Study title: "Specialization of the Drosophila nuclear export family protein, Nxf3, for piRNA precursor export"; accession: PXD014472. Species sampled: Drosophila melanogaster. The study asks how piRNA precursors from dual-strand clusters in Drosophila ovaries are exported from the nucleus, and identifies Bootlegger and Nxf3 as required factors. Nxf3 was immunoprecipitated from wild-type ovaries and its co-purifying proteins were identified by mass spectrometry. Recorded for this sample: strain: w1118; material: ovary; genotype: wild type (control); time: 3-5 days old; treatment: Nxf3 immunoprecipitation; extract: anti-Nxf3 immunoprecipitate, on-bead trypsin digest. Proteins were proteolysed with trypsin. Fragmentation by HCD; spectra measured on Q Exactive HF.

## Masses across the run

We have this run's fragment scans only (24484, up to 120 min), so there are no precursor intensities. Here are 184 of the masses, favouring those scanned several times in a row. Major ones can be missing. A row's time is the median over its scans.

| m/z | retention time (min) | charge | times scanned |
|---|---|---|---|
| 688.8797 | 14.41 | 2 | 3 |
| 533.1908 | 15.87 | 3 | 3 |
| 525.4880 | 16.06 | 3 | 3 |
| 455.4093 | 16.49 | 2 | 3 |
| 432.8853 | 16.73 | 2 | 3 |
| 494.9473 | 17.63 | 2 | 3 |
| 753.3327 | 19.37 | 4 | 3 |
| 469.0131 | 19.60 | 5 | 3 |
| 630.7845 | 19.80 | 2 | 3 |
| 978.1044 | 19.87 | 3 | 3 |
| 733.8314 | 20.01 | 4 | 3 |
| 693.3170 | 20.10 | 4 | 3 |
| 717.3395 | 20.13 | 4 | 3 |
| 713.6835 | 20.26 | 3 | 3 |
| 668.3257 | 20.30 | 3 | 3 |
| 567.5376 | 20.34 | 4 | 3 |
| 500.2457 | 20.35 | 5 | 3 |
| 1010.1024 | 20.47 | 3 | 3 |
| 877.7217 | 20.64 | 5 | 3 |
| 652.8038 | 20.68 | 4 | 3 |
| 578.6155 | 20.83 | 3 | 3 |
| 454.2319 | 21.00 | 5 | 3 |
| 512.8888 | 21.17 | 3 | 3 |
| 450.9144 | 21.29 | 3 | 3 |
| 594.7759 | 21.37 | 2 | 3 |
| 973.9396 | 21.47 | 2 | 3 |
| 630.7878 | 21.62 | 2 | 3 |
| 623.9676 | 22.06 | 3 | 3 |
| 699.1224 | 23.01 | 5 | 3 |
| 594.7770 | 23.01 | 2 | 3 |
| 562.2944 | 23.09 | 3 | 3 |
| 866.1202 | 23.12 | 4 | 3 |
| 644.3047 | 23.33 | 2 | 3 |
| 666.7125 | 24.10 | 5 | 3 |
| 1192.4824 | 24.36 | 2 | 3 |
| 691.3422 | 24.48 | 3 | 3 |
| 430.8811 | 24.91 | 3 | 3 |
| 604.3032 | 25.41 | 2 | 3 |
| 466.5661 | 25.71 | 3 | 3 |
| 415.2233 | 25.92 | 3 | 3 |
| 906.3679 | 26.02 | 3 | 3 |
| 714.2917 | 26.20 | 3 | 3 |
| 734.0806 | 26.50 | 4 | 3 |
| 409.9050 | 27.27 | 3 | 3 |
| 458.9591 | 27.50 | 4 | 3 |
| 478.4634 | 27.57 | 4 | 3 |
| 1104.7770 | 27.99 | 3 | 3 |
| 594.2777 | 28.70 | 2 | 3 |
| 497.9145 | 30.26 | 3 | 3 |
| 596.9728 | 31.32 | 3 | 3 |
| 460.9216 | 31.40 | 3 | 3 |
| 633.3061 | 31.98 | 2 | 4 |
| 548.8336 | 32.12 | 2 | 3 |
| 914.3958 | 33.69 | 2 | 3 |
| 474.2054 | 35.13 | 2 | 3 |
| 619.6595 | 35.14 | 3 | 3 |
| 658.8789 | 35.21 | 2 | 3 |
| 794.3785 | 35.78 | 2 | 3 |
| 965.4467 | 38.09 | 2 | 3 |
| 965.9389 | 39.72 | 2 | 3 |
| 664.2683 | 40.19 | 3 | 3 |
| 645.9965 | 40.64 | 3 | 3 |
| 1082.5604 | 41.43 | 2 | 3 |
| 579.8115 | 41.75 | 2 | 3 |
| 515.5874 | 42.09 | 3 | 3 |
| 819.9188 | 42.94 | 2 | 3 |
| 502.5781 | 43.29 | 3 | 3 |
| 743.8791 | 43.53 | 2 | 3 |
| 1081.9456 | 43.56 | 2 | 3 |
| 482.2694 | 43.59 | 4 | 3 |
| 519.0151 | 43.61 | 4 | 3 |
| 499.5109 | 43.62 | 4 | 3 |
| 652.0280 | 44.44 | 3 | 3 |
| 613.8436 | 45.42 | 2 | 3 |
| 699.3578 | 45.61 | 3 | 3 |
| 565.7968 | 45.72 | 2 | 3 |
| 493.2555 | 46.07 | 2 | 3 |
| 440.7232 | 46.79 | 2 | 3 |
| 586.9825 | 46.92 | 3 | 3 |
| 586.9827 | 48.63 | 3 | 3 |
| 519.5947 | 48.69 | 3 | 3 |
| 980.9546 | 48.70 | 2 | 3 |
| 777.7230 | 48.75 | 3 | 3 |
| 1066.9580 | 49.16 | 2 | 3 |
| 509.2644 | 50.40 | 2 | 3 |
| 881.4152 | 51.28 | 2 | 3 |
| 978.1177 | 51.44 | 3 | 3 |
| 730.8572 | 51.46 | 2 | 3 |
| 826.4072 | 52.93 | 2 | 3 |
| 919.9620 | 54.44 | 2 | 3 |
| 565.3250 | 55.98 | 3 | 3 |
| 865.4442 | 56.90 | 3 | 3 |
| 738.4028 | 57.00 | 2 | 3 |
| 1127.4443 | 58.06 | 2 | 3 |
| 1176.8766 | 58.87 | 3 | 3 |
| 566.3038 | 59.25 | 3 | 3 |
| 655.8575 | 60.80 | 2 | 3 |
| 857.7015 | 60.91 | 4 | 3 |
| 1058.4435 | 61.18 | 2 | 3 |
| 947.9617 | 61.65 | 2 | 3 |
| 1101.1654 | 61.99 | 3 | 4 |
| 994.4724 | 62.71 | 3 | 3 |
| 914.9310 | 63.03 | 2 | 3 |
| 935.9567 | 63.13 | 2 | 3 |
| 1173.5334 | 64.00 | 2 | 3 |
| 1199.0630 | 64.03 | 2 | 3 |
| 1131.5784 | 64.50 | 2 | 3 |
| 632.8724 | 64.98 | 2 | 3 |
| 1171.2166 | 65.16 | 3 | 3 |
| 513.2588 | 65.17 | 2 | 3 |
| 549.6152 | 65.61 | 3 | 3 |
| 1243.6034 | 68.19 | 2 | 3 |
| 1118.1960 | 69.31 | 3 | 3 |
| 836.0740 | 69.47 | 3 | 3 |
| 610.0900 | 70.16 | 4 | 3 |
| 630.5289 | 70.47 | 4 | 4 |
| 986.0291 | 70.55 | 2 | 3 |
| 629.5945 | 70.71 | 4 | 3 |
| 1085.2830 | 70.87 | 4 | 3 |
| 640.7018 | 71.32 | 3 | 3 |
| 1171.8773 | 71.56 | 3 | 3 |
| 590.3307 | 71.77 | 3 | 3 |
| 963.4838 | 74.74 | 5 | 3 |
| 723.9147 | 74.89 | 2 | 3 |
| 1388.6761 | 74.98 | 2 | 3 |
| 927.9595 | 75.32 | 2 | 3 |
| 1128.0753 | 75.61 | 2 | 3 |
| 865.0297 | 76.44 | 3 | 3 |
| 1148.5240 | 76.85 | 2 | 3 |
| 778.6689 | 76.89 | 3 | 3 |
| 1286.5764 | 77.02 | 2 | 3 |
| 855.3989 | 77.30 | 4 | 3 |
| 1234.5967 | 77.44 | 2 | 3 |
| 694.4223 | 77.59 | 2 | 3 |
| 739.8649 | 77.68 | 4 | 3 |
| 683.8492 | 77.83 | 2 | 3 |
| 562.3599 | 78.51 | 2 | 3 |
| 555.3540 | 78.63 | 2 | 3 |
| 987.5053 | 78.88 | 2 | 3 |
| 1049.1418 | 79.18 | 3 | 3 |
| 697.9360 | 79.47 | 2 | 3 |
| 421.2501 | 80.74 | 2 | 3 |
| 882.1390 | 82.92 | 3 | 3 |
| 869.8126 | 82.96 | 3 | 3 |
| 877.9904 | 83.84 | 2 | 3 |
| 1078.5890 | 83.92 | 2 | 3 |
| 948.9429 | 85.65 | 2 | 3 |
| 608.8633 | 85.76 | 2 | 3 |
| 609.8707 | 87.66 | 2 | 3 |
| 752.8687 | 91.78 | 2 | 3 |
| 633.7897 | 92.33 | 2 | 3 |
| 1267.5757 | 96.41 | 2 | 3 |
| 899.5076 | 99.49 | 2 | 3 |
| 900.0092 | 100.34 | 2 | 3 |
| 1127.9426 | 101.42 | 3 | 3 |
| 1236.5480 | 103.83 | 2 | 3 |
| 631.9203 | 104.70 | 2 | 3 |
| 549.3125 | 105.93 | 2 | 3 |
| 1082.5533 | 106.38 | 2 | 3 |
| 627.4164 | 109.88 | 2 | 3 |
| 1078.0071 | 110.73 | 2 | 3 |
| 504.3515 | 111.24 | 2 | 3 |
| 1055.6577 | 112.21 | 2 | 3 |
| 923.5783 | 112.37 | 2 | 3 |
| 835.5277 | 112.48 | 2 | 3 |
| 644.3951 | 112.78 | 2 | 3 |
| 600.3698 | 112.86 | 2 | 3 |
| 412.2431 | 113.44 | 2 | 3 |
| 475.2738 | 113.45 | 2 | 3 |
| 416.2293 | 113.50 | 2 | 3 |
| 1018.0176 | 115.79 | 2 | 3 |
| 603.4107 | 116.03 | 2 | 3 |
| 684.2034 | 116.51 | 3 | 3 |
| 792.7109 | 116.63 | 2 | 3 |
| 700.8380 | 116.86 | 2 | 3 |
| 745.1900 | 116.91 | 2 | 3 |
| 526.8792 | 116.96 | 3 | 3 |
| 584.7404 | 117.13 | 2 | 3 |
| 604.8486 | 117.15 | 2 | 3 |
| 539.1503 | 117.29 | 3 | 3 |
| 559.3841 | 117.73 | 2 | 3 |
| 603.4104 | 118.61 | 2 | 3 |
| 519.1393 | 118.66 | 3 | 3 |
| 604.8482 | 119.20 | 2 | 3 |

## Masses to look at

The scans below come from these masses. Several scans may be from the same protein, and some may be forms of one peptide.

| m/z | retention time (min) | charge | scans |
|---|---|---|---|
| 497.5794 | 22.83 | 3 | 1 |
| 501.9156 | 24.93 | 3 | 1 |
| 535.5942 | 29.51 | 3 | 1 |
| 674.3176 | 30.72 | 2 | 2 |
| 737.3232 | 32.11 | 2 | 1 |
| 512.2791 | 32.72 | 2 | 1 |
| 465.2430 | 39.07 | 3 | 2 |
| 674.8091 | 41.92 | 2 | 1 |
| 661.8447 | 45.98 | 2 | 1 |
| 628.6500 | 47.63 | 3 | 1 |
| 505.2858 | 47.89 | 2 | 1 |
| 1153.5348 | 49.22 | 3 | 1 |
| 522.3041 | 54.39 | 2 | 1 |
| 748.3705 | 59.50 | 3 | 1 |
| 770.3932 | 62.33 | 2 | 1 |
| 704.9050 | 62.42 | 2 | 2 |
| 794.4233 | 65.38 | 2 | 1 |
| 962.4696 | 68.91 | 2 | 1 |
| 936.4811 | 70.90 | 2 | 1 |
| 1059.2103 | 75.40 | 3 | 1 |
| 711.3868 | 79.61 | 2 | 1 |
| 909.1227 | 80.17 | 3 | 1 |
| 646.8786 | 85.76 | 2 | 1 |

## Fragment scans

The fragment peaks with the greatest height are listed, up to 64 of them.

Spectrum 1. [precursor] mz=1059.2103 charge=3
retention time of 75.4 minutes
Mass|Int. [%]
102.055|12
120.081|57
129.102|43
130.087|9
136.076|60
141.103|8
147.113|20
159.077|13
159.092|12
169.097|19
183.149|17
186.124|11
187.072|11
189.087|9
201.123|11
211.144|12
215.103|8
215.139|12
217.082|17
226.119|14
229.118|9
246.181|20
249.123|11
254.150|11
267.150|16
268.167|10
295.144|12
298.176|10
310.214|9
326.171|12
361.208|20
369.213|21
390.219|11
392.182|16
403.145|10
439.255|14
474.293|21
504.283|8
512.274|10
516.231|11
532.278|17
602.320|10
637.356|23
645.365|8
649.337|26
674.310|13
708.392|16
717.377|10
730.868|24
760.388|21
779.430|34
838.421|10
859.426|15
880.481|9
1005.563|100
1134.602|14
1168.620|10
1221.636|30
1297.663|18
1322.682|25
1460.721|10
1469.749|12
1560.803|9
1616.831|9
Suggested sequence: ISAEDSAGKPIVEYVFFTSEPSLAYIDVK
P(correct): 0.99
Peak annotations:
102.055 → imm. E
120.081 → imm. F
129.102 → y1-H2O
130.087 → y1-NH3
136.076 → imm. Y
147.113 → y1
159.077 → SA internal
183.149 → PI-CO internal
186.124 → GK internal
189.087 → TS internal
201.123 → b2
211.144 → PI internal
215.103 → DV internal
217.082 → SE internal
229.118 → VE internal
246.181 → y2
249.123 → FT internal
254.150 → b3-H2O
267.150 → FF-CO internal
295.144 → FF internal
298.176 → PSL internal
310.214 → PIV internal
361.208 → y3
369.213 → PSLA internal
392.182 → VEY internal
403.145 → SAED internal
439.255 → PIVE internal
474.293 → y4
516.231 → b5
532.278 → PSLAY internal
602.320 → y11-H2O 2+
637.356 → y5
645.365 → PSLAYI internal
649.337 → b13 2+
708.392 → y6
730.868 → b14 2+
1005.563 → y9
1134.602 → y10
1168.620 → b12
1221.636 → y11
1297.663 → b13
1322.682 → y12
1460.721 → b14
1469.749 → y13
1616.831 → y14

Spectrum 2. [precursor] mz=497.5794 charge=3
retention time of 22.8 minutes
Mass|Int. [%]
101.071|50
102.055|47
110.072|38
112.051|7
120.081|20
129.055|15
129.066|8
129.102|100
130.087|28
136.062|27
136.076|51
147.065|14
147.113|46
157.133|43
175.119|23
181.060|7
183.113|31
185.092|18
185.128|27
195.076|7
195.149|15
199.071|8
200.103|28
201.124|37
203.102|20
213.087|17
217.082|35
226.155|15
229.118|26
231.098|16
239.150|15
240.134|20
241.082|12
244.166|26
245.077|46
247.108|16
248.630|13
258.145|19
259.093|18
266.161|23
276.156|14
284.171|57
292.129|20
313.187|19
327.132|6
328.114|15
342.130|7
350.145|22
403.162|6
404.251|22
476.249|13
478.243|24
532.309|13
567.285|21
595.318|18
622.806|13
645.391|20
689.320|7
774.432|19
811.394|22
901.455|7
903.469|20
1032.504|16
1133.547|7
Suggested sequence: LDETEEELQKEK
P(correct): 0.99
Peak annotations:
101.071 → imm. Q
102.055 → imm. E
129.102 → y1-H2O
130.087 → y1-NH3
147.113 → y1
201.124 → a2
229.118 → b2
258.145 → y2-H2O
276.156 → y2
404.251 → y3
532.309 → y4
567.285 → y9 2+
622.806 → y10-H2O 2+
645.391 → y5
689.320 → y11 2+
774.432 → y6
903.469 → y7
1032.504 → y8
1133.547 → y9

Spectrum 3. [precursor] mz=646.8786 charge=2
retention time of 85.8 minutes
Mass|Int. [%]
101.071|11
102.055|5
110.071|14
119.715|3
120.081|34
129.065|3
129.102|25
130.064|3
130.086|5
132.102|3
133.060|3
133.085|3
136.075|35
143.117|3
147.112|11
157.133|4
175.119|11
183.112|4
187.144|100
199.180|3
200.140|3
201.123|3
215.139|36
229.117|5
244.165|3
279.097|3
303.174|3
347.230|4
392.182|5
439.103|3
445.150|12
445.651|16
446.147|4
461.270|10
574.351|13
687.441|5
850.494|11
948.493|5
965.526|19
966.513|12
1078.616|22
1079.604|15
Suggested sequence: TLIDYLLNSLK
P(correct): 0.99
Peak annotations:
129.102 → y1-H2O
130.086 → y1-NH3
136.075 → imm. Y
147.112 → y1
183.112 → SL-H2O internal
187.144 → a2
201.123 → SL internal
215.139 → b2
229.117 → ID internal
279.097 → DY internal
347.230 → y3
392.182 → IDY internal
461.270 → y4
574.351 → y5
687.441 → y6
850.494 → y7
948.493 → y8-NH3
965.526 → y8
1078.616 → y9

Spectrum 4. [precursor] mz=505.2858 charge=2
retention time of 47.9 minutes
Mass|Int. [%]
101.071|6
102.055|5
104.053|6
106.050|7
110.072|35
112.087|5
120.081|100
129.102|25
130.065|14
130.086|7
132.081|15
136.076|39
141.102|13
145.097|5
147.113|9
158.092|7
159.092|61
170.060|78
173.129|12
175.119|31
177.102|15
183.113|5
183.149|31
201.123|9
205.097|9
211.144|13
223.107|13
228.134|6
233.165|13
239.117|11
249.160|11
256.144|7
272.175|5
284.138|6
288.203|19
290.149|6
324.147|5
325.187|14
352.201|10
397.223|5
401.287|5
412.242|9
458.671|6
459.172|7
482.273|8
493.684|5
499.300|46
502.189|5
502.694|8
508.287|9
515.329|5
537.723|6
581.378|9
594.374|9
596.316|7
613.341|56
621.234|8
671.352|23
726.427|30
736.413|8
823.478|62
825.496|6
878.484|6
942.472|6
Suggested sequence: WPINPLNR
P(correct): 0.98
Peak annotations:
112.087 → imm. R-NH3
158.092 → y1-NH3
159.092 → imm. W
175.119 → y1
256.144 → a2
284.138 → b2
325.187 → PIN internal
397.223 → b3
412.242 → y7 2+
482.273 → y4-NH3
499.300 → y4
596.316 → y5-NH3
613.341 → y5
726.427 → y6
823.478 → y7

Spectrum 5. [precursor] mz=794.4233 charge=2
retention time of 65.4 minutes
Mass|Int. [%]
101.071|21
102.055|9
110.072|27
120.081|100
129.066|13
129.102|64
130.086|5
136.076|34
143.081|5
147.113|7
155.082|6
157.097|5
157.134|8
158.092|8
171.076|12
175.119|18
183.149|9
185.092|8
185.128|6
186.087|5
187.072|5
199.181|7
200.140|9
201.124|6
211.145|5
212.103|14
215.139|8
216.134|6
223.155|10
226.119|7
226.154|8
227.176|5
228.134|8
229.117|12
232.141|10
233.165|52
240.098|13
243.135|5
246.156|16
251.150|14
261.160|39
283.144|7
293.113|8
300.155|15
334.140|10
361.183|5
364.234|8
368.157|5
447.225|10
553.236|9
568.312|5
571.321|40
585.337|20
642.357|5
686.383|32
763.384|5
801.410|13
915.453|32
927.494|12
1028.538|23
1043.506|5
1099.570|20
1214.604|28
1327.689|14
Suggested sequence: FLIDALNDTPLEAR
P(correct): 0.99
Peak annotations:
102.055 → imm. E
120.081 → imm. F
157.134 → AL-CO internal
158.092 → y1-NH3
175.119 → y1
183.149 → PL-CO internal
185.128 → AL internal
187.072 → DA internal
199.181 → LI-CO internal
200.140 → LN-CO internal
201.124 → ID-CO internal
211.145 → PL internal
215.139 → LE-CO internal
227.176 → LI internal
228.134 → LN internal
229.117 → ID internal
233.165 → a2
243.135 → LE internal
246.156 → y2
261.160 → b2
300.155 → IDA internal
568.312 → y5-NH3
585.337 → y5
686.383 → y6
801.410 → y7
915.453 → y8
1028.538 → y9
1099.570 → y10
1214.604 → y11
1327.689 → y12

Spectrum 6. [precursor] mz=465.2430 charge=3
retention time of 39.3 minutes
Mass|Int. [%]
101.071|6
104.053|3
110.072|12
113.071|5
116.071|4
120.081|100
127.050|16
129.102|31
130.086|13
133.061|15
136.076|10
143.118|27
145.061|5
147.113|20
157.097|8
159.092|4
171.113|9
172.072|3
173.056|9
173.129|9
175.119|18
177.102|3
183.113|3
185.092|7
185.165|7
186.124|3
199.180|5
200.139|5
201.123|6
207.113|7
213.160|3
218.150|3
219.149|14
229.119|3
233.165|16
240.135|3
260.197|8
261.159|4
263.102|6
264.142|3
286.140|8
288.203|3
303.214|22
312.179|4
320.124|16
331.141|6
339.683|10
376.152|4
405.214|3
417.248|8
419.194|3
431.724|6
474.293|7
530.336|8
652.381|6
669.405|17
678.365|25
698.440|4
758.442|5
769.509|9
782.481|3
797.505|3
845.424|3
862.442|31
Suggested sequence: VFDGIPSPYDKR
P(correct): 0.90
Peak annotations:
120.081 → imm. F
136.076 → imm. Y
175.119 → y1
219.149 → a2
286.140 → DGI internal
303.214 → y2
320.124 → FDG internal
339.683 → y5 2+
376.152 → PYD internal
419.194 → b4
431.724 → y7 2+
678.365 → y5
845.424 → y7-NH3
862.442 → y7

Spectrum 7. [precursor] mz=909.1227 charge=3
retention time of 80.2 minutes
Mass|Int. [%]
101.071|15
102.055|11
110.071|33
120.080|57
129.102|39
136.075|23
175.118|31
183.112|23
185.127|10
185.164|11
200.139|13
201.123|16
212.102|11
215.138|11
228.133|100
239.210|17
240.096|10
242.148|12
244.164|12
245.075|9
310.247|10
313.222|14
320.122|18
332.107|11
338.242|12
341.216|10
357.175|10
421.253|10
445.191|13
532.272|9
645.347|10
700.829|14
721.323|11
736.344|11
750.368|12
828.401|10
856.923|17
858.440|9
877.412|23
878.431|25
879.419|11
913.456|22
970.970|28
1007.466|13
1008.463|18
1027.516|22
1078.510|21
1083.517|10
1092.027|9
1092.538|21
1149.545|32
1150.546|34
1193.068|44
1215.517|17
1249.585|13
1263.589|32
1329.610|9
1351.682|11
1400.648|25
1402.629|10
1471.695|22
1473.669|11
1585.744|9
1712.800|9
Suggested sequence: AGVLSDEIDLGALAHNAAEQAEEFVR
P(correct): 0.99
Peak annotations:
101.071 → a2
102.055 → imm. E
110.071 → imm. H
120.080 → imm. F
175.118 → y1
183.112 → LS-H2O internal
185.127 → AL internal
200.139 → a3
201.123 → LS internal
228.133 → b3
242.148 → LGA internal
245.075 → DE internal
313.222 → a4
332.107 → SDE internal
341.216 → b4
357.175 → DLGA internal
421.253 → y3
445.191 → LSDE internal
700.829 → y12 2+
736.344 → y13 2+
750.368 → y6
828.401 → y15 2+
856.923 → y16 2+
878.431 → y7
913.456 → y17 2+
970.970 → y18 2+
1007.466 → y8
1027.516 → y19 2+
1078.510 → y9
1083.517 → y20-NH3 2+
1092.027 → y20 2+
1092.538 → y20 2+ 13C
1149.545 → y10
1150.546 → y10 13C
1193.068 → y22 2+
1263.589 → y11
1400.648 → y12
1471.695 → y13

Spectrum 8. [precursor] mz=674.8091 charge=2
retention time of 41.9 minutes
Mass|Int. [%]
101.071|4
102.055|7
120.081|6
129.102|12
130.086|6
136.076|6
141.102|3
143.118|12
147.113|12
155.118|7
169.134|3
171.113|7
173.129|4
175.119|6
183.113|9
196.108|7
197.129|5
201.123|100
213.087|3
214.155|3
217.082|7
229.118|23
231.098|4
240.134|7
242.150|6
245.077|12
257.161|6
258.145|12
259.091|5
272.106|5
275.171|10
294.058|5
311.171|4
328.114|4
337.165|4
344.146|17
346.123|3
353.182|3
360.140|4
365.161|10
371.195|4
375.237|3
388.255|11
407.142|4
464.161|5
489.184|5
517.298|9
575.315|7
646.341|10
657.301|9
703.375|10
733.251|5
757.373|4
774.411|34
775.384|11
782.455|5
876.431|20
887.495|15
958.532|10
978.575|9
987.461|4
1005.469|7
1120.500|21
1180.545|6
Suggested sequence: N[Deamidated]LDETEEELQK
P(correct): 0.98
Peak annotations:
101.071 → imm. Q
102.055 → imm. E
129.102 → y1-H2O
130.086 → y1-NH3
147.113 → y1
201.123 → a2
213.087 → ET-H2O internal
214.155 → LQ-CO internal
217.082 → DE-CO internal
229.118 → b2
231.098 → ET internal
242.150 → LQ internal
245.077 → DE internal
257.161 → y2-H2O
258.145 → y2-NH3
259.091 → EE internal
275.171 → y2
328.114 → DET-H2O internal
344.146 → b3
346.123 → DET internal
353.182 → ELQ-H2O internal
360.140 → ETE internal
371.195 → ELQ internal
388.255 → y3
489.184 → ETEE internal
517.298 → y4
646.341 → y5
757.373 → y6-H2O
775.384 → y6
876.431 → y7
987.461 → y8-H2O
1005.469 → y8
1120.500 → y9

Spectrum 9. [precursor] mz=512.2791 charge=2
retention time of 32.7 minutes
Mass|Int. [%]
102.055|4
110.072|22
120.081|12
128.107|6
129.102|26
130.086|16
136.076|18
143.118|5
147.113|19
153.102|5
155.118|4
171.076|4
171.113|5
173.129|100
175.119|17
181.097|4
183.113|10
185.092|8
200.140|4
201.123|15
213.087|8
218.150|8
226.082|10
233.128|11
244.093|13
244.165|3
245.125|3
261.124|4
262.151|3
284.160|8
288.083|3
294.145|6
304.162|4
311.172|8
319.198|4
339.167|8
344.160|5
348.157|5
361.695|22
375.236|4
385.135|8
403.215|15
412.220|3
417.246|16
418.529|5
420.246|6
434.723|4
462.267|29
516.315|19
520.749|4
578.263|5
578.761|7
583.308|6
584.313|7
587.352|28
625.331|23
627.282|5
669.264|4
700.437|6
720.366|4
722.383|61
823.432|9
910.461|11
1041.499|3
Suggested sequence: LSTPYSISR
P(correct): 0.99
Peak annotations:
136.076 → imm. Y
173.129 → a2
175.119 → y1
183.113 → b2-H2O
201.123 → b2
233.128 → PY-CO internal
245.125 → y2-NH3
261.124 → PY internal
262.151 → y2
284.160 → b3-H2O
304.162 → y5-H2O 2+
348.157 → PYS internal
361.695 → y6 2+
375.236 → y3
403.215 → y7-H2O 2+
412.220 → y7 2+
462.267 → y4
625.331 → y5
722.383 → y6
823.432 → y7
910.461 → y8

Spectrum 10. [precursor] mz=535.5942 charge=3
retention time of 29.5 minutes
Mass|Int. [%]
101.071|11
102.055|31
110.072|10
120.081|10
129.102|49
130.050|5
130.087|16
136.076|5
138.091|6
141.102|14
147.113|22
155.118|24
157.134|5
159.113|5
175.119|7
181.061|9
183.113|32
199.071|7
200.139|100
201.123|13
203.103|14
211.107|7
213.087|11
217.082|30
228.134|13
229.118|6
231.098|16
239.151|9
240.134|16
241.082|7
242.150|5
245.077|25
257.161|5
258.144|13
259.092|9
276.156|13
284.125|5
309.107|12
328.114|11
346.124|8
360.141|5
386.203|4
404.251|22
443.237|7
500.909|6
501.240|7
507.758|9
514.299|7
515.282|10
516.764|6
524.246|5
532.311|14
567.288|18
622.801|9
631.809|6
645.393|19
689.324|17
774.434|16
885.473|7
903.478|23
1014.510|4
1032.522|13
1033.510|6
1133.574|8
Against scan 2, the neutral mass is about 114.04 Da heavier. The peaks in common include scan 2's y3, y4, y5, y6, y7, y8, y9 2+ and y11 2+.
Suggested sequence: NLDETEEELQKEK
P(correct): 0.99
Peak annotations:
101.071 → imm. Q
102.055 → imm. E
129.102 → y1-H2O
130.087 → y1-NH3
147.113 → y1
200.139 → a2
201.123 → LD-CO internal
203.103 → ET-CO internal
211.107 → b2-NH3
213.087 → ET-H2O internal
217.082 → DE-CO internal
228.134 → b2
229.118 → LD internal
231.098 → ET internal
241.082 → EE-H2O internal
242.150 → LQ internal
245.077 → DE internal
257.161 → QK internal
258.144 → y2-H2O
259.092 → EE internal
276.156 → y2
328.114 → DET-H2O internal
346.124 → DET internal
360.141 → ETE internal
386.203 → QKE internal
404.251 → y3
443.237 → y7-H2O 2+
507.758 → y8-H2O 2+
514.299 → y4-H2O
515.282 → y4-NH3
516.764 → y8 2+
532.311 → y4
567.288 → y9 2+
622.801 → y10-H2O 2+
631.809 → y10 2+
645.393 → y5
689.324 → y11 2+
774.434 → y6
885.473 → y7-H2O
903.478 → y7
1014.510 → y8-H2O
1032.522 → y8
1133.574 → y9

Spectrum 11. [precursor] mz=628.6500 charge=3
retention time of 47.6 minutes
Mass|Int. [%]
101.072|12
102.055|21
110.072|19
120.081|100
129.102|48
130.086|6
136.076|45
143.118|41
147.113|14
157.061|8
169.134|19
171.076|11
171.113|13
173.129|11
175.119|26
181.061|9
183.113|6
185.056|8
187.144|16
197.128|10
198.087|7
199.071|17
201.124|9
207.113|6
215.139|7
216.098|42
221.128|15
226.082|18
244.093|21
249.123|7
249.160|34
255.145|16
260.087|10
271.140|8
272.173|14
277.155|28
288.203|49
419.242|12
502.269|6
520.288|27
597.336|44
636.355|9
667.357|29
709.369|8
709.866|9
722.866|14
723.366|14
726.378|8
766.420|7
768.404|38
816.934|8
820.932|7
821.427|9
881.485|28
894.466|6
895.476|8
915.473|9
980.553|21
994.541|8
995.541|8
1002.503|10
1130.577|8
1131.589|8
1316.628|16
Suggested sequence: NEPVKGEQSFTFTFPR
P(correct): 0.99
Peak annotations:
101.072 → imm. Q
102.055 → imm. E
120.081 → imm. F
175.119 → y1
216.098 → a2
226.082 → b2-H2O
244.093 → b2
255.145 → y2-NH3
272.173 → y2
419.242 → y3
520.288 → y4
667.357 → y5
722.866 → y12 2+
723.366 → y12 2+ 13C
768.404 → y6
820.932 → y14 2+
821.427 → y14 2+ 13C
915.473 → y7
1002.503 → y8
1316.628 → y11

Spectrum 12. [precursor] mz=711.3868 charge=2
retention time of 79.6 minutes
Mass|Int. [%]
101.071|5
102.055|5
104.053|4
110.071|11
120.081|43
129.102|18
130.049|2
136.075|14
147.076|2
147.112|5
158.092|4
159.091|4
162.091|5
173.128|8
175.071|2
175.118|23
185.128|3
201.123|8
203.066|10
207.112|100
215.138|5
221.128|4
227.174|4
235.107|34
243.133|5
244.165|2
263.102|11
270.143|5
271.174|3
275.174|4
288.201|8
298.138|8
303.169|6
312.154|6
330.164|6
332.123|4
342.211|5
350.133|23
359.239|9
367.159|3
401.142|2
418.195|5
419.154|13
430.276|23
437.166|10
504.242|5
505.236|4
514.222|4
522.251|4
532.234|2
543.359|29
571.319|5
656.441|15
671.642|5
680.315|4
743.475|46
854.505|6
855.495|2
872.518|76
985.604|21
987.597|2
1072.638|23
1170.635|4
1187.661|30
Suggested sequence: SFDSLESLIAAIR
P(correct): 0.99
Peak annotations:
102.055 → imm. E
120.081 → imm. F
158.092 → y1-NH3
173.128 → SL-CO internal
175.071 → DS-CO internal
175.118 → y1
185.128 → IA internal
201.123 → SL internal
203.066 → DS internal
207.112 → a2
215.138 → LE-CO internal
227.174 → LI internal
235.107 → b2
243.133 → LE internal
263.102 → FD internal
271.174 → y2-NH3
288.201 → y2
312.154 → SLE-H2O internal
330.164 → SLE internal
332.123 → b3-H2O
342.211 → y3-NH3
350.133 → b3
359.239 → y3
419.154 → b4-H2O
430.276 → y4
437.166 → b4
532.234 → b5-H2O
543.359 → y5
656.441 → y6
743.475 → y7
854.505 → y8-H2O
855.495 → y8-NH3
872.518 → y8
985.604 → y9
1072.638 → y10
1170.635 → y11-NH3
1187.661 → y11

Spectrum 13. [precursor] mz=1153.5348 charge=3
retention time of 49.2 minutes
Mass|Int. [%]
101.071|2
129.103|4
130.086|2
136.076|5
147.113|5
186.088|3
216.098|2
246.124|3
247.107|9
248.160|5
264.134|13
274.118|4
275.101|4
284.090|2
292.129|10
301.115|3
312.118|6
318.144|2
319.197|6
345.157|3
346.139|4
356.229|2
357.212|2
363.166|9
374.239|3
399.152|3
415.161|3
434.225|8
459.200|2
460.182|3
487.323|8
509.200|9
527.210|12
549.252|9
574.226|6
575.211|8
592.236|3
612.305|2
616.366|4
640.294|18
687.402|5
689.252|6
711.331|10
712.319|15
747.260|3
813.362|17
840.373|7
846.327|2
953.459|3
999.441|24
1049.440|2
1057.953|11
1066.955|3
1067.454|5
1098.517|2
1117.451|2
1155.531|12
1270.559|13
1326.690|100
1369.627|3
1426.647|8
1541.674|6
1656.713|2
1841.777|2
Suggested sequence: not identified

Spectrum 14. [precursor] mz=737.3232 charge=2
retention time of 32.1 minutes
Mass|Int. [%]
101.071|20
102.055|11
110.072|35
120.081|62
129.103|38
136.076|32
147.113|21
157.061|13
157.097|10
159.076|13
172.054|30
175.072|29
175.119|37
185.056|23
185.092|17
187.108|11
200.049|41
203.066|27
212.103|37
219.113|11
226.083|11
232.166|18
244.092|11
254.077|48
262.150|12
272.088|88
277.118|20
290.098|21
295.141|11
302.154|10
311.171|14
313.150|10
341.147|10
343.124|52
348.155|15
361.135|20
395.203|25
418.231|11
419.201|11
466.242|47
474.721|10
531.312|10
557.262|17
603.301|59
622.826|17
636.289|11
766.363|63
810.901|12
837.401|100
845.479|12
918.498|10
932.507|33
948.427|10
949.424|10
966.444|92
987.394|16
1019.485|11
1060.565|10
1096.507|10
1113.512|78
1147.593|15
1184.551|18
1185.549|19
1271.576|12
Suggested sequence: DSSAFEAYHAGYR
P(correct): 0.99
Peak annotations:
102.055 → imm. E
110.072 → imm. H
120.081 → imm. F
136.076 → imm. Y
159.076 → SA internal
175.072 → a2
175.119 → y1
185.056 → b2-H2O
203.066 → b2
219.113 → AF internal
272.088 → b3-H2O
277.118 → FE internal
290.098 → b3
343.124 → b4-H2O
348.155 → AFE internal
361.135 → b4
395.203 → y3
419.201 → y7 2+
466.242 → y4
474.721 → y8-H2O 2+
557.262 → y9 2+
603.301 → y5
636.289 → y11 2+
766.363 → y6
837.401 → y7
948.427 → y8-H2O
949.424 → y8-NH3
966.444 → y8
1113.512 → y9
1184.551 → y10
1185.549 → y10 13C
1271.576 → y11

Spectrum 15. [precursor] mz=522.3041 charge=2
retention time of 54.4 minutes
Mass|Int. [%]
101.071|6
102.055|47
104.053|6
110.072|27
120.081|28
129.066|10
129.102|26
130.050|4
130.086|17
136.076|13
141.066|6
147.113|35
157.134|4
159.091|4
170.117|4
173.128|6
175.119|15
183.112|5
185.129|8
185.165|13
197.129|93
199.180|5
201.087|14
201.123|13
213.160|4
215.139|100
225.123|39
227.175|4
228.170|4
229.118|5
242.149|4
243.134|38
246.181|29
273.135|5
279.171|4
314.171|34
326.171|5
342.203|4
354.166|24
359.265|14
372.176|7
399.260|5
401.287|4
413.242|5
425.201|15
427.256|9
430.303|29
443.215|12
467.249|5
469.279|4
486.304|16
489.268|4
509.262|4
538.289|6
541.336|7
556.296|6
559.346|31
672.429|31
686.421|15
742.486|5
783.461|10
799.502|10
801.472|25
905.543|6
Suggested sequence: ELELEALVK
P(correct): 0.99
Peak annotations:
102.055 → a1
129.102 → y1-H2O
130.086 → y1-NH3
147.113 → y1
157.134 → AL-CO internal
185.129 → AL internal
185.165 → LV-CO internal
201.087 → EA internal
213.160 → LV internal
215.139 → a2
225.123 → b2-H2O
228.170 → y2-H2O
243.134 → b2
246.181 → y2
314.171 → LEA internal
354.166 → b3-H2O
359.265 → y3
372.176 → b3
413.242 → EALV internal
427.256 → LEAL internal
430.303 → y4
443.215 → ELEA internal
467.249 → b4-H2O
541.336 → y5-H2O
559.346 → y5
672.429 → y6
783.461 → y7-H2O
801.472 → y7

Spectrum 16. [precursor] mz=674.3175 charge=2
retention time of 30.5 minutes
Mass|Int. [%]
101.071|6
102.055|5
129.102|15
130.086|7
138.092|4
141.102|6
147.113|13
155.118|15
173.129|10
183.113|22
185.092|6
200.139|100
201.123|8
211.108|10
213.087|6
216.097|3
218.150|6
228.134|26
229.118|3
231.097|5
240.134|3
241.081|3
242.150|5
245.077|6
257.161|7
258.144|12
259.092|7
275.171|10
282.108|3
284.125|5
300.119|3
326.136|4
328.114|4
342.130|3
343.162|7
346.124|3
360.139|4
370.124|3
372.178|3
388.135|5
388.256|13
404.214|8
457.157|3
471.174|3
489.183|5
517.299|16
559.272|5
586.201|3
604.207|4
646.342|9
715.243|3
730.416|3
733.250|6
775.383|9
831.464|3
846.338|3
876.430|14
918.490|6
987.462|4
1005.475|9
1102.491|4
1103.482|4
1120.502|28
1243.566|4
Compared with scan 8, this peptide measures about 0.98 Da lighter. The peaks in common include that scan's y2, y3, y4, y5, y6, y7, y8 and y9. Shifted by that mass: that scan's b2 to 228.134, b3 to 343.162.
Suggested sequence: NLDETEEELQK
P(correct): 0.99
Peak annotations:
101.071 → imm. Q
102.055 → imm. E
129.102 → y1-H2O
130.086 → y1-NH3
147.113 → y1
200.139 → a2
201.123 → LD-CO internal
211.108 → b2-NH3
213.087 → ET-H2O internal
228.134 → b2
229.118 → LD internal
231.097 → ET internal
241.081 → EE-H2O internal
242.150 → LQ internal
245.077 → DE internal
257.161 → y2-H2O
258.144 → y2-NH3
259.092 → EE internal
275.171 → y2
326.136 → b3-NH3
328.114 → DET-H2O internal
342.130 → ETE-H2O internal
343.162 → b3
346.124 → DET internal
360.139 → ETE internal
370.124 → EEE-H2O internal
372.178 → EEL internal
388.135 → EEE internal
388.256 → y3
489.183 → ETEE internal
517.299 → y4
646.342 → y5
775.383 → y6
876.430 → y7
987.462 → y8-H2O
1005.475 → y8
1102.491 → y9-H2O
1103.482 → y9-NH3
1120.502 → y9

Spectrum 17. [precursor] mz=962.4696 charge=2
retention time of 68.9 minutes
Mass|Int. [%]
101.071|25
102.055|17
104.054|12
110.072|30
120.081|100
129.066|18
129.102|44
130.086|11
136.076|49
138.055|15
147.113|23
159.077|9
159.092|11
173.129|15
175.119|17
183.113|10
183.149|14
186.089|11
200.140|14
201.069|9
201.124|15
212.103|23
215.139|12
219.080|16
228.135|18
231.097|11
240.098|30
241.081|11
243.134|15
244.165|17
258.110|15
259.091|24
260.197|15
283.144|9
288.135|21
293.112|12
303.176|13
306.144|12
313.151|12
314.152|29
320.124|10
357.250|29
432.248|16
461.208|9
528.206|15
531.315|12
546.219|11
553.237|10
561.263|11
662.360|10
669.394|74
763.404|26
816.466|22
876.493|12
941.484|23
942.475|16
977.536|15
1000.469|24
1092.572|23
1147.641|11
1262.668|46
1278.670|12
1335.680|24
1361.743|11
Suggested sequence: MSIEQGWEFFPNTPIK
P(correct): 0.99
Peak annotations:
101.071 → imm. Q
102.055 → imm. E
104.054 → imm. M
120.081 → imm. F
129.102 → y1-H2O
130.086 → y1-NH3
147.113 → y1
159.092 → imm. W
201.069 → b2-H2O
219.080 → b2
260.197 → y2
313.151 → PNT internal
314.152 → b3-H2O
357.250 → y3
461.208 → b4
669.394 → y6
816.466 → y7
1092.572 → y9
1335.680 → y11

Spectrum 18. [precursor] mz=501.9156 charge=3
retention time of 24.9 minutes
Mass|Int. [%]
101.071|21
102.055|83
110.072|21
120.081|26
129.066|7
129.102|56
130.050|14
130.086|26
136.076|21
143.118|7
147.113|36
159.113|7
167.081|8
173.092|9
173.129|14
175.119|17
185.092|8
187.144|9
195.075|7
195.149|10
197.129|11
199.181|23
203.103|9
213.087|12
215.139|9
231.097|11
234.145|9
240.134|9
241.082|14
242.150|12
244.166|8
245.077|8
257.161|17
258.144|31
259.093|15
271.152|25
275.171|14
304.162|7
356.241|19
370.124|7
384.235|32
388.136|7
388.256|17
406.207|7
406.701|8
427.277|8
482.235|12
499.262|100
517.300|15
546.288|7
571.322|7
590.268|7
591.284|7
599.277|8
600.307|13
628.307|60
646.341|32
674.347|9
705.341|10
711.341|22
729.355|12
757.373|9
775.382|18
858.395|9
Compared with scan 16, the neutral mass is about 156.10 Da heavier. The peaks in common include that scan's y1, y2, y3, y4, y5 and y6. Shifted by that mass: scan 16's b2 to 384.235 (b3 here), b3 to 499.262 (b4 here).
Suggested sequence: RNLDETEEELQK
P(correct): 0.99
Peak annotations:
101.071 → imm. Q
102.055 → imm. E
129.102 → y1-H2O
130.086 → y1-NH3
147.113 → y1
203.103 → ET-CO internal
213.087 → ET-H2O internal
231.097 → ET internal
241.082 → EE-H2O internal
242.150 → LQ internal
245.077 → DE internal
257.161 → y2-H2O
258.144 → y2-NH3
259.093 → EE internal
271.152 → b2
275.171 → y2
356.241 → a3
370.124 → EEE-H2O internal
384.235 → b3
388.136 → EEE internal
388.256 → y3
482.235 → b4-NH3
499.262 → b4
517.300 → y4
600.307 → a5
628.307 → b5
646.341 → y5
711.341 → b6-H2O
729.355 → b6
757.373 → y6-H2O
775.382 → y6
858.395 → b7

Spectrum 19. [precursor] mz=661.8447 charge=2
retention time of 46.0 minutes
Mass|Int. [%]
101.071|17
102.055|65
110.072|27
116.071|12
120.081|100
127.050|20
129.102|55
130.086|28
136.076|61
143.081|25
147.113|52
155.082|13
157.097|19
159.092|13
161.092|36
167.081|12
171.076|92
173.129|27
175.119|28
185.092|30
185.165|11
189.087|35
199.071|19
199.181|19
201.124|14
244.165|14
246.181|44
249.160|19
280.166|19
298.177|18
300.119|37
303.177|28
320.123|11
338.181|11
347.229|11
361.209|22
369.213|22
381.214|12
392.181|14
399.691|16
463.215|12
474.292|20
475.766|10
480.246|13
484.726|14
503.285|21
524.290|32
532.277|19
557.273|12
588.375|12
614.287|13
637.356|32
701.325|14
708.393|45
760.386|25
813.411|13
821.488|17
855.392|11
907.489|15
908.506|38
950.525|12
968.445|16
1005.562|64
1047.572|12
Relative to scan 1, the neutral mass is about 1852.93 Da lighter. Shared peaks include scan 1's y1, y2, y3, y4, y5, y6 and y9.
Suggested sequence: TSEPSLAYIDVK
P(correct): 0.99
Peak annotations:
102.055 → imm. E
129.102 → y1-H2O
130.086 → y1-NH3
136.076 → imm. Y
147.113 → y1
161.092 → a2
171.076 → b2-H2O
189.087 → b2
246.181 → y2
280.166 → PSL-H2O internal
298.177 → PSL internal
300.119 → b3-H2O
361.209 → y3
369.213 → PSLA internal
392.181 → YID internal
474.292 → y4
503.285 → y9 2+
532.277 → PSLAY internal
637.356 → y5
708.393 → y6
908.506 → y8
1005.562 → y9

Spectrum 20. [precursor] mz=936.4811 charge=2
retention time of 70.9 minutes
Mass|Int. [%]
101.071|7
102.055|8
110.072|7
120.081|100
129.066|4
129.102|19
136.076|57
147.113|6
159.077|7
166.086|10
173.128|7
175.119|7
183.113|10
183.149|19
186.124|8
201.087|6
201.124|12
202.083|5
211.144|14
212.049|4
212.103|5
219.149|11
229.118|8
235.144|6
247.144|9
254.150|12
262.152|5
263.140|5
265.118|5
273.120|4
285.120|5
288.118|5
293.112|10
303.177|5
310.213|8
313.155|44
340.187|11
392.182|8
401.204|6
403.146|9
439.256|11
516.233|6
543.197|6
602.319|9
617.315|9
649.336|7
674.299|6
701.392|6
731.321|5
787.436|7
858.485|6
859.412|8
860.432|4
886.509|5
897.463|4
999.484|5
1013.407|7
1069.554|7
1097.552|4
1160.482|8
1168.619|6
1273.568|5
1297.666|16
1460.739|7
Relative to scan 1, this peptide measures about 1303.66 Da lighter. Shared peaks include that scan's b2, b5, b12, b13, b13 2+ and b14. Moved by the same mass: scan 1's y13 to 166.086 (y1 here).
Suggested sequence: ISAEDSAGKPIVEYVFF
P(correct): 0.99
Peak annotations:
101.071 → AG-CO internal
102.055 → imm. E
120.081 → imm. F
129.066 → AG internal
136.076 → imm. Y
159.077 → SA internal
166.086 → y1
173.128 → a2
183.113 → b2-H2O
183.149 → PI-CO internal
186.124 → GK internal
201.087 → AE internal
201.124 → b2
211.144 → PI internal
219.149 → VF-CO internal
229.118 → VE internal
235.144 → YV-CO internal
247.144 → VF internal
254.150 → b3-H2O
263.140 → YV internal
265.118 → EY-CO internal
288.118 → SAE internal
293.112 → EY internal
310.213 → PIV internal
313.155 → y2
392.182 → VEY internal
401.204 → b4
403.146 → SAED internal
439.256 → PIVE internal
516.233 → b5
602.319 → PIVEY internal
649.336 → b13 2+
674.299 → b7
701.392 → PIVEYV internal
731.321 → b8
859.412 → b9
1069.554 → b11
1168.619 → b12
1297.666 → b13
1460.739 → b14

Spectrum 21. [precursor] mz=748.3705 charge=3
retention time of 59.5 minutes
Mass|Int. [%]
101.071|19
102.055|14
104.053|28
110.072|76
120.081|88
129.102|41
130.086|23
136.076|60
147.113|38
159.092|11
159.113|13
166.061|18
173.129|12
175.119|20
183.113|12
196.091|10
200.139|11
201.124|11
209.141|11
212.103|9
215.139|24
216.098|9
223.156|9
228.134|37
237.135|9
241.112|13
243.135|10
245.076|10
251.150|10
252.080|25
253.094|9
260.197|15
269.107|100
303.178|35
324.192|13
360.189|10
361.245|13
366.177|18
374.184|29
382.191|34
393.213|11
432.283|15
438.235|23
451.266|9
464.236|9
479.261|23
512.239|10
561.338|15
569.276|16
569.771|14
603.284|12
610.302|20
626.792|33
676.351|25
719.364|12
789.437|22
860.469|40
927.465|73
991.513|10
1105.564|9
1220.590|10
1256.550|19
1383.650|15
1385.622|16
Suggested sequence: MHLIDHIYDNMAIDEATIK
P(correct): 0.99
Peak annotations:
102.055 → imm. E
104.053 → imm. M
110.072 → imm. H
129.102 → y1-H2O
130.086 → y1-NH3
136.076 → imm. Y
147.113 → y1
215.139 → TI internal
223.156 → HL-CO internal
241.112 → a2
245.076 → DE internal
251.150 → HL internal
253.094 → DH internal
260.197 → y2
269.107 → b2
361.245 → y3
366.177 → IDH internal
374.184 → b6 2+
382.191 → b3
432.283 → y4
479.261 → HLID internal
569.771 → b9 2+
610.302 → b5
626.792 → b10 2+
676.351 → y6
789.437 → y7
860.469 → y8
991.513 → y9
1105.564 → y10
1220.590 → y11
1383.650 → y12

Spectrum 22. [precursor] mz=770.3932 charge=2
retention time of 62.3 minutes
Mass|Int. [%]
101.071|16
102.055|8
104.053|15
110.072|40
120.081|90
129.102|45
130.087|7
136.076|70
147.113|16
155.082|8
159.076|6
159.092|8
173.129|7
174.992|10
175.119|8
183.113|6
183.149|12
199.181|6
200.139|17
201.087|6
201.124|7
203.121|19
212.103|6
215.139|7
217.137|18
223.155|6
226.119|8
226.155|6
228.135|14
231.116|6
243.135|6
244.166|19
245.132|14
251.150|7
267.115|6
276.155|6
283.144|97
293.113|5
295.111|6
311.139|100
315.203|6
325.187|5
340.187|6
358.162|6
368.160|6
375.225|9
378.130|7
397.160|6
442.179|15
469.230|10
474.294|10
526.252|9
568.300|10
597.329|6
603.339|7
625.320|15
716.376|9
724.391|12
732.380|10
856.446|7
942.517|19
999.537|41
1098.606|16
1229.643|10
Suggested sequence: FYMVGPIEEVVEK
P(correct): 0.99
Peak annotations:
102.055 → imm. E
104.053 → imm. M
120.081 → imm. F
129.102 → y1-H2O
130.087 → y1-NH3
136.076 → imm. Y
147.113 → y1
155.082 → GP internal
203.121 → MV-CO internal
215.139 → IE-CO internal
231.116 → MV internal
243.135 → IE internal
267.115 → YM-CO internal
276.155 → y2
283.144 → a2
295.111 → YM internal
311.139 → b2
340.187 → PIE internal
358.162 → EEV internal
375.225 → y3
442.179 → b3
469.230 → PIEE internal
474.294 → y4
568.300 → PIEEV internal
603.339 → y5
732.380 → y6
942.517 → y8
999.537 → y9
1098.606 → y10
1229.643 → y11

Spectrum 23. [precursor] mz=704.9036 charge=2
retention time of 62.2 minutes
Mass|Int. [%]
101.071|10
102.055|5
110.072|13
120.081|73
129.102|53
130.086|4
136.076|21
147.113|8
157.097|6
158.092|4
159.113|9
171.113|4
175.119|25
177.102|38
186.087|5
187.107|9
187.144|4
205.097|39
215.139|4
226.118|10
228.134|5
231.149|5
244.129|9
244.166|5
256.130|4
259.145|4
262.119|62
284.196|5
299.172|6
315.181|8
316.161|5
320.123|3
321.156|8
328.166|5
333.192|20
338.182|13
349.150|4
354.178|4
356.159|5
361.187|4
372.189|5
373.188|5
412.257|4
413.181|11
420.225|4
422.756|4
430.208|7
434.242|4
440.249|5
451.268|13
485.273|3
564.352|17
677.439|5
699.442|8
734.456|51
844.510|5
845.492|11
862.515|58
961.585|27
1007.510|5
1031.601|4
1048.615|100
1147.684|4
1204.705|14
Suggested sequence: GFGVSVQGIIIYR
P(correct): 0.99
Peak annotations:
101.071 → imm. Q
120.081 → imm. F
129.102 → GV-CO internal
136.076 → imm. Y
157.097 → GV internal
158.092 → y1-NH3
159.113 → VS-CO internal
171.113 → GI internal
175.119 → y1
177.102 → a2
186.087 → QG internal
187.107 → VS internal
205.097 → b2
226.118 → GVS-H2O internal
228.134 → VQ internal
244.129 → GVS internal
262.119 → b3
284.196 → GII internal
299.172 → QGI internal
321.156 → y2-NH3
333.192 → a4
338.182 → y2
361.187 → b4
372.189 → SVQG internal
412.257 → QGII internal
430.208 → b5-H2O
434.242 → y3-NH3
451.268 → y3
564.352 → y4
677.439 → y5
734.456 → y6
845.492 → y7-NH3
862.515 → y7
961.585 → y8
1048.615 → y9
1147.684 → y10
1204.705 → y11

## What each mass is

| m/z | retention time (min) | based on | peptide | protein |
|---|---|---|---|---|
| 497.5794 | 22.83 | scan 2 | LDETEEELQKEK | zip |
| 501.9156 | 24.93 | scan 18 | RNLDETEEELQK | zip |
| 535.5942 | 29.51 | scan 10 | NLDETEEELQKEK | zip |
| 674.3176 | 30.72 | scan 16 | NLDETEEELQK | zip |
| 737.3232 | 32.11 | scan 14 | DSSAFEAYHAGYR | CG7137 |
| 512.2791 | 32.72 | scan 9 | LSTPYSISR | Dolichyl-diphosphooligosaccharide--protein glycosyltransferase subunit 1 (R9S0M5) |
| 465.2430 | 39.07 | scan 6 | VFDGIPSPYDKR | RpL13A |
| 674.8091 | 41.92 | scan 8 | N[Deamidated]LDETEEELQK | zip |
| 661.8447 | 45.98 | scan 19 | TSEPSLAYIDVK | Dolichyl-diphosphooligosaccharide--protein glycosyltransferase subunit 1 (R9S0M5) |
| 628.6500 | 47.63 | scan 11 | NEPVKGEQSFTFTFPR | Dolichyl-diphosphooligosaccharide--protein glycosyltransferase subunit 1 (R9S0M5) |
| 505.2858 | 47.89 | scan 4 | WPINPLNR | CG7137 |
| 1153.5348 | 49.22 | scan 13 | unlabelled | - |
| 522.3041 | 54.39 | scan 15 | ELELEALVK | Clbn |
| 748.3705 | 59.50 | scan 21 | MHLIDHIYDNMAIDEATIK | Dolichyl-diphosphooligosaccharide--protein glycosyltransferase subunit 1 (R9S0M5) |
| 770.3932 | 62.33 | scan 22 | FYMVGPIEEVVEK | ATPsynbeta |
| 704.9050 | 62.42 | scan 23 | GFGVSVQGIIIYR | sesB |
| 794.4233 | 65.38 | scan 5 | FLIDALNDTPLEAR | tyf |
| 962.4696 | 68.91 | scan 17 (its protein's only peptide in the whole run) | MSIEQGWEFFPNTPIK | ND-B14.7 (rests on one peptide) |
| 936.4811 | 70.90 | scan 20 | ISAEDSAGKPIVEYVFF | Dolichyl-diphosphooligosaccharide--protein glycosyltransferase subunit 1 (R9S0M5) |
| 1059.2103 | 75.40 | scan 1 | ISAEDSAGKPIVEYVFFTSEPSLAYIDVK | Dolichyl-diphosphooligosaccharide--protein glycosyltransferase subunit 1 (R9S0M5) |
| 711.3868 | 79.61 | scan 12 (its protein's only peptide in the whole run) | SFDSLESLIAAIR | Rfk (rests on one peptide) |
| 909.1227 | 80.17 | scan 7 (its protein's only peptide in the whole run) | AGVLSDEIDLGALAHNAAEQAEEFVR | AdipoR (rests on one peptide) |
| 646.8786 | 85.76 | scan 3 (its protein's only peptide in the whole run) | TLIDYLLNSLK | Uncharacterized protein, isoform H (M9PBX3) (rests on one peptide) |

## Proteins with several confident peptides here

- Scans 1, 9, 11, 19, 20 and 21: 6 peptides of Dolichyl-diphosphooligosaccharide--protein glycosyltransferase subunit 1 (CG33303-RA, R9S0M5). These scans cover residues 61-89, 101-116, 347-365 and 377-385 of its 464 residues.
- Scans 2, 8, 10, 16 and 18: 4 peptides of Myosin heavy chain, non-muscle (zip, Q99323). These scans cover residues 1968-1981 of its 2057 residues.
- Scans 4 and 14: 2 peptides of Ribosomal RNA-processing protein 8 (CG7137, Q7K2B0). These scans cover residues 177-189 and 195-202 of its 358 residues.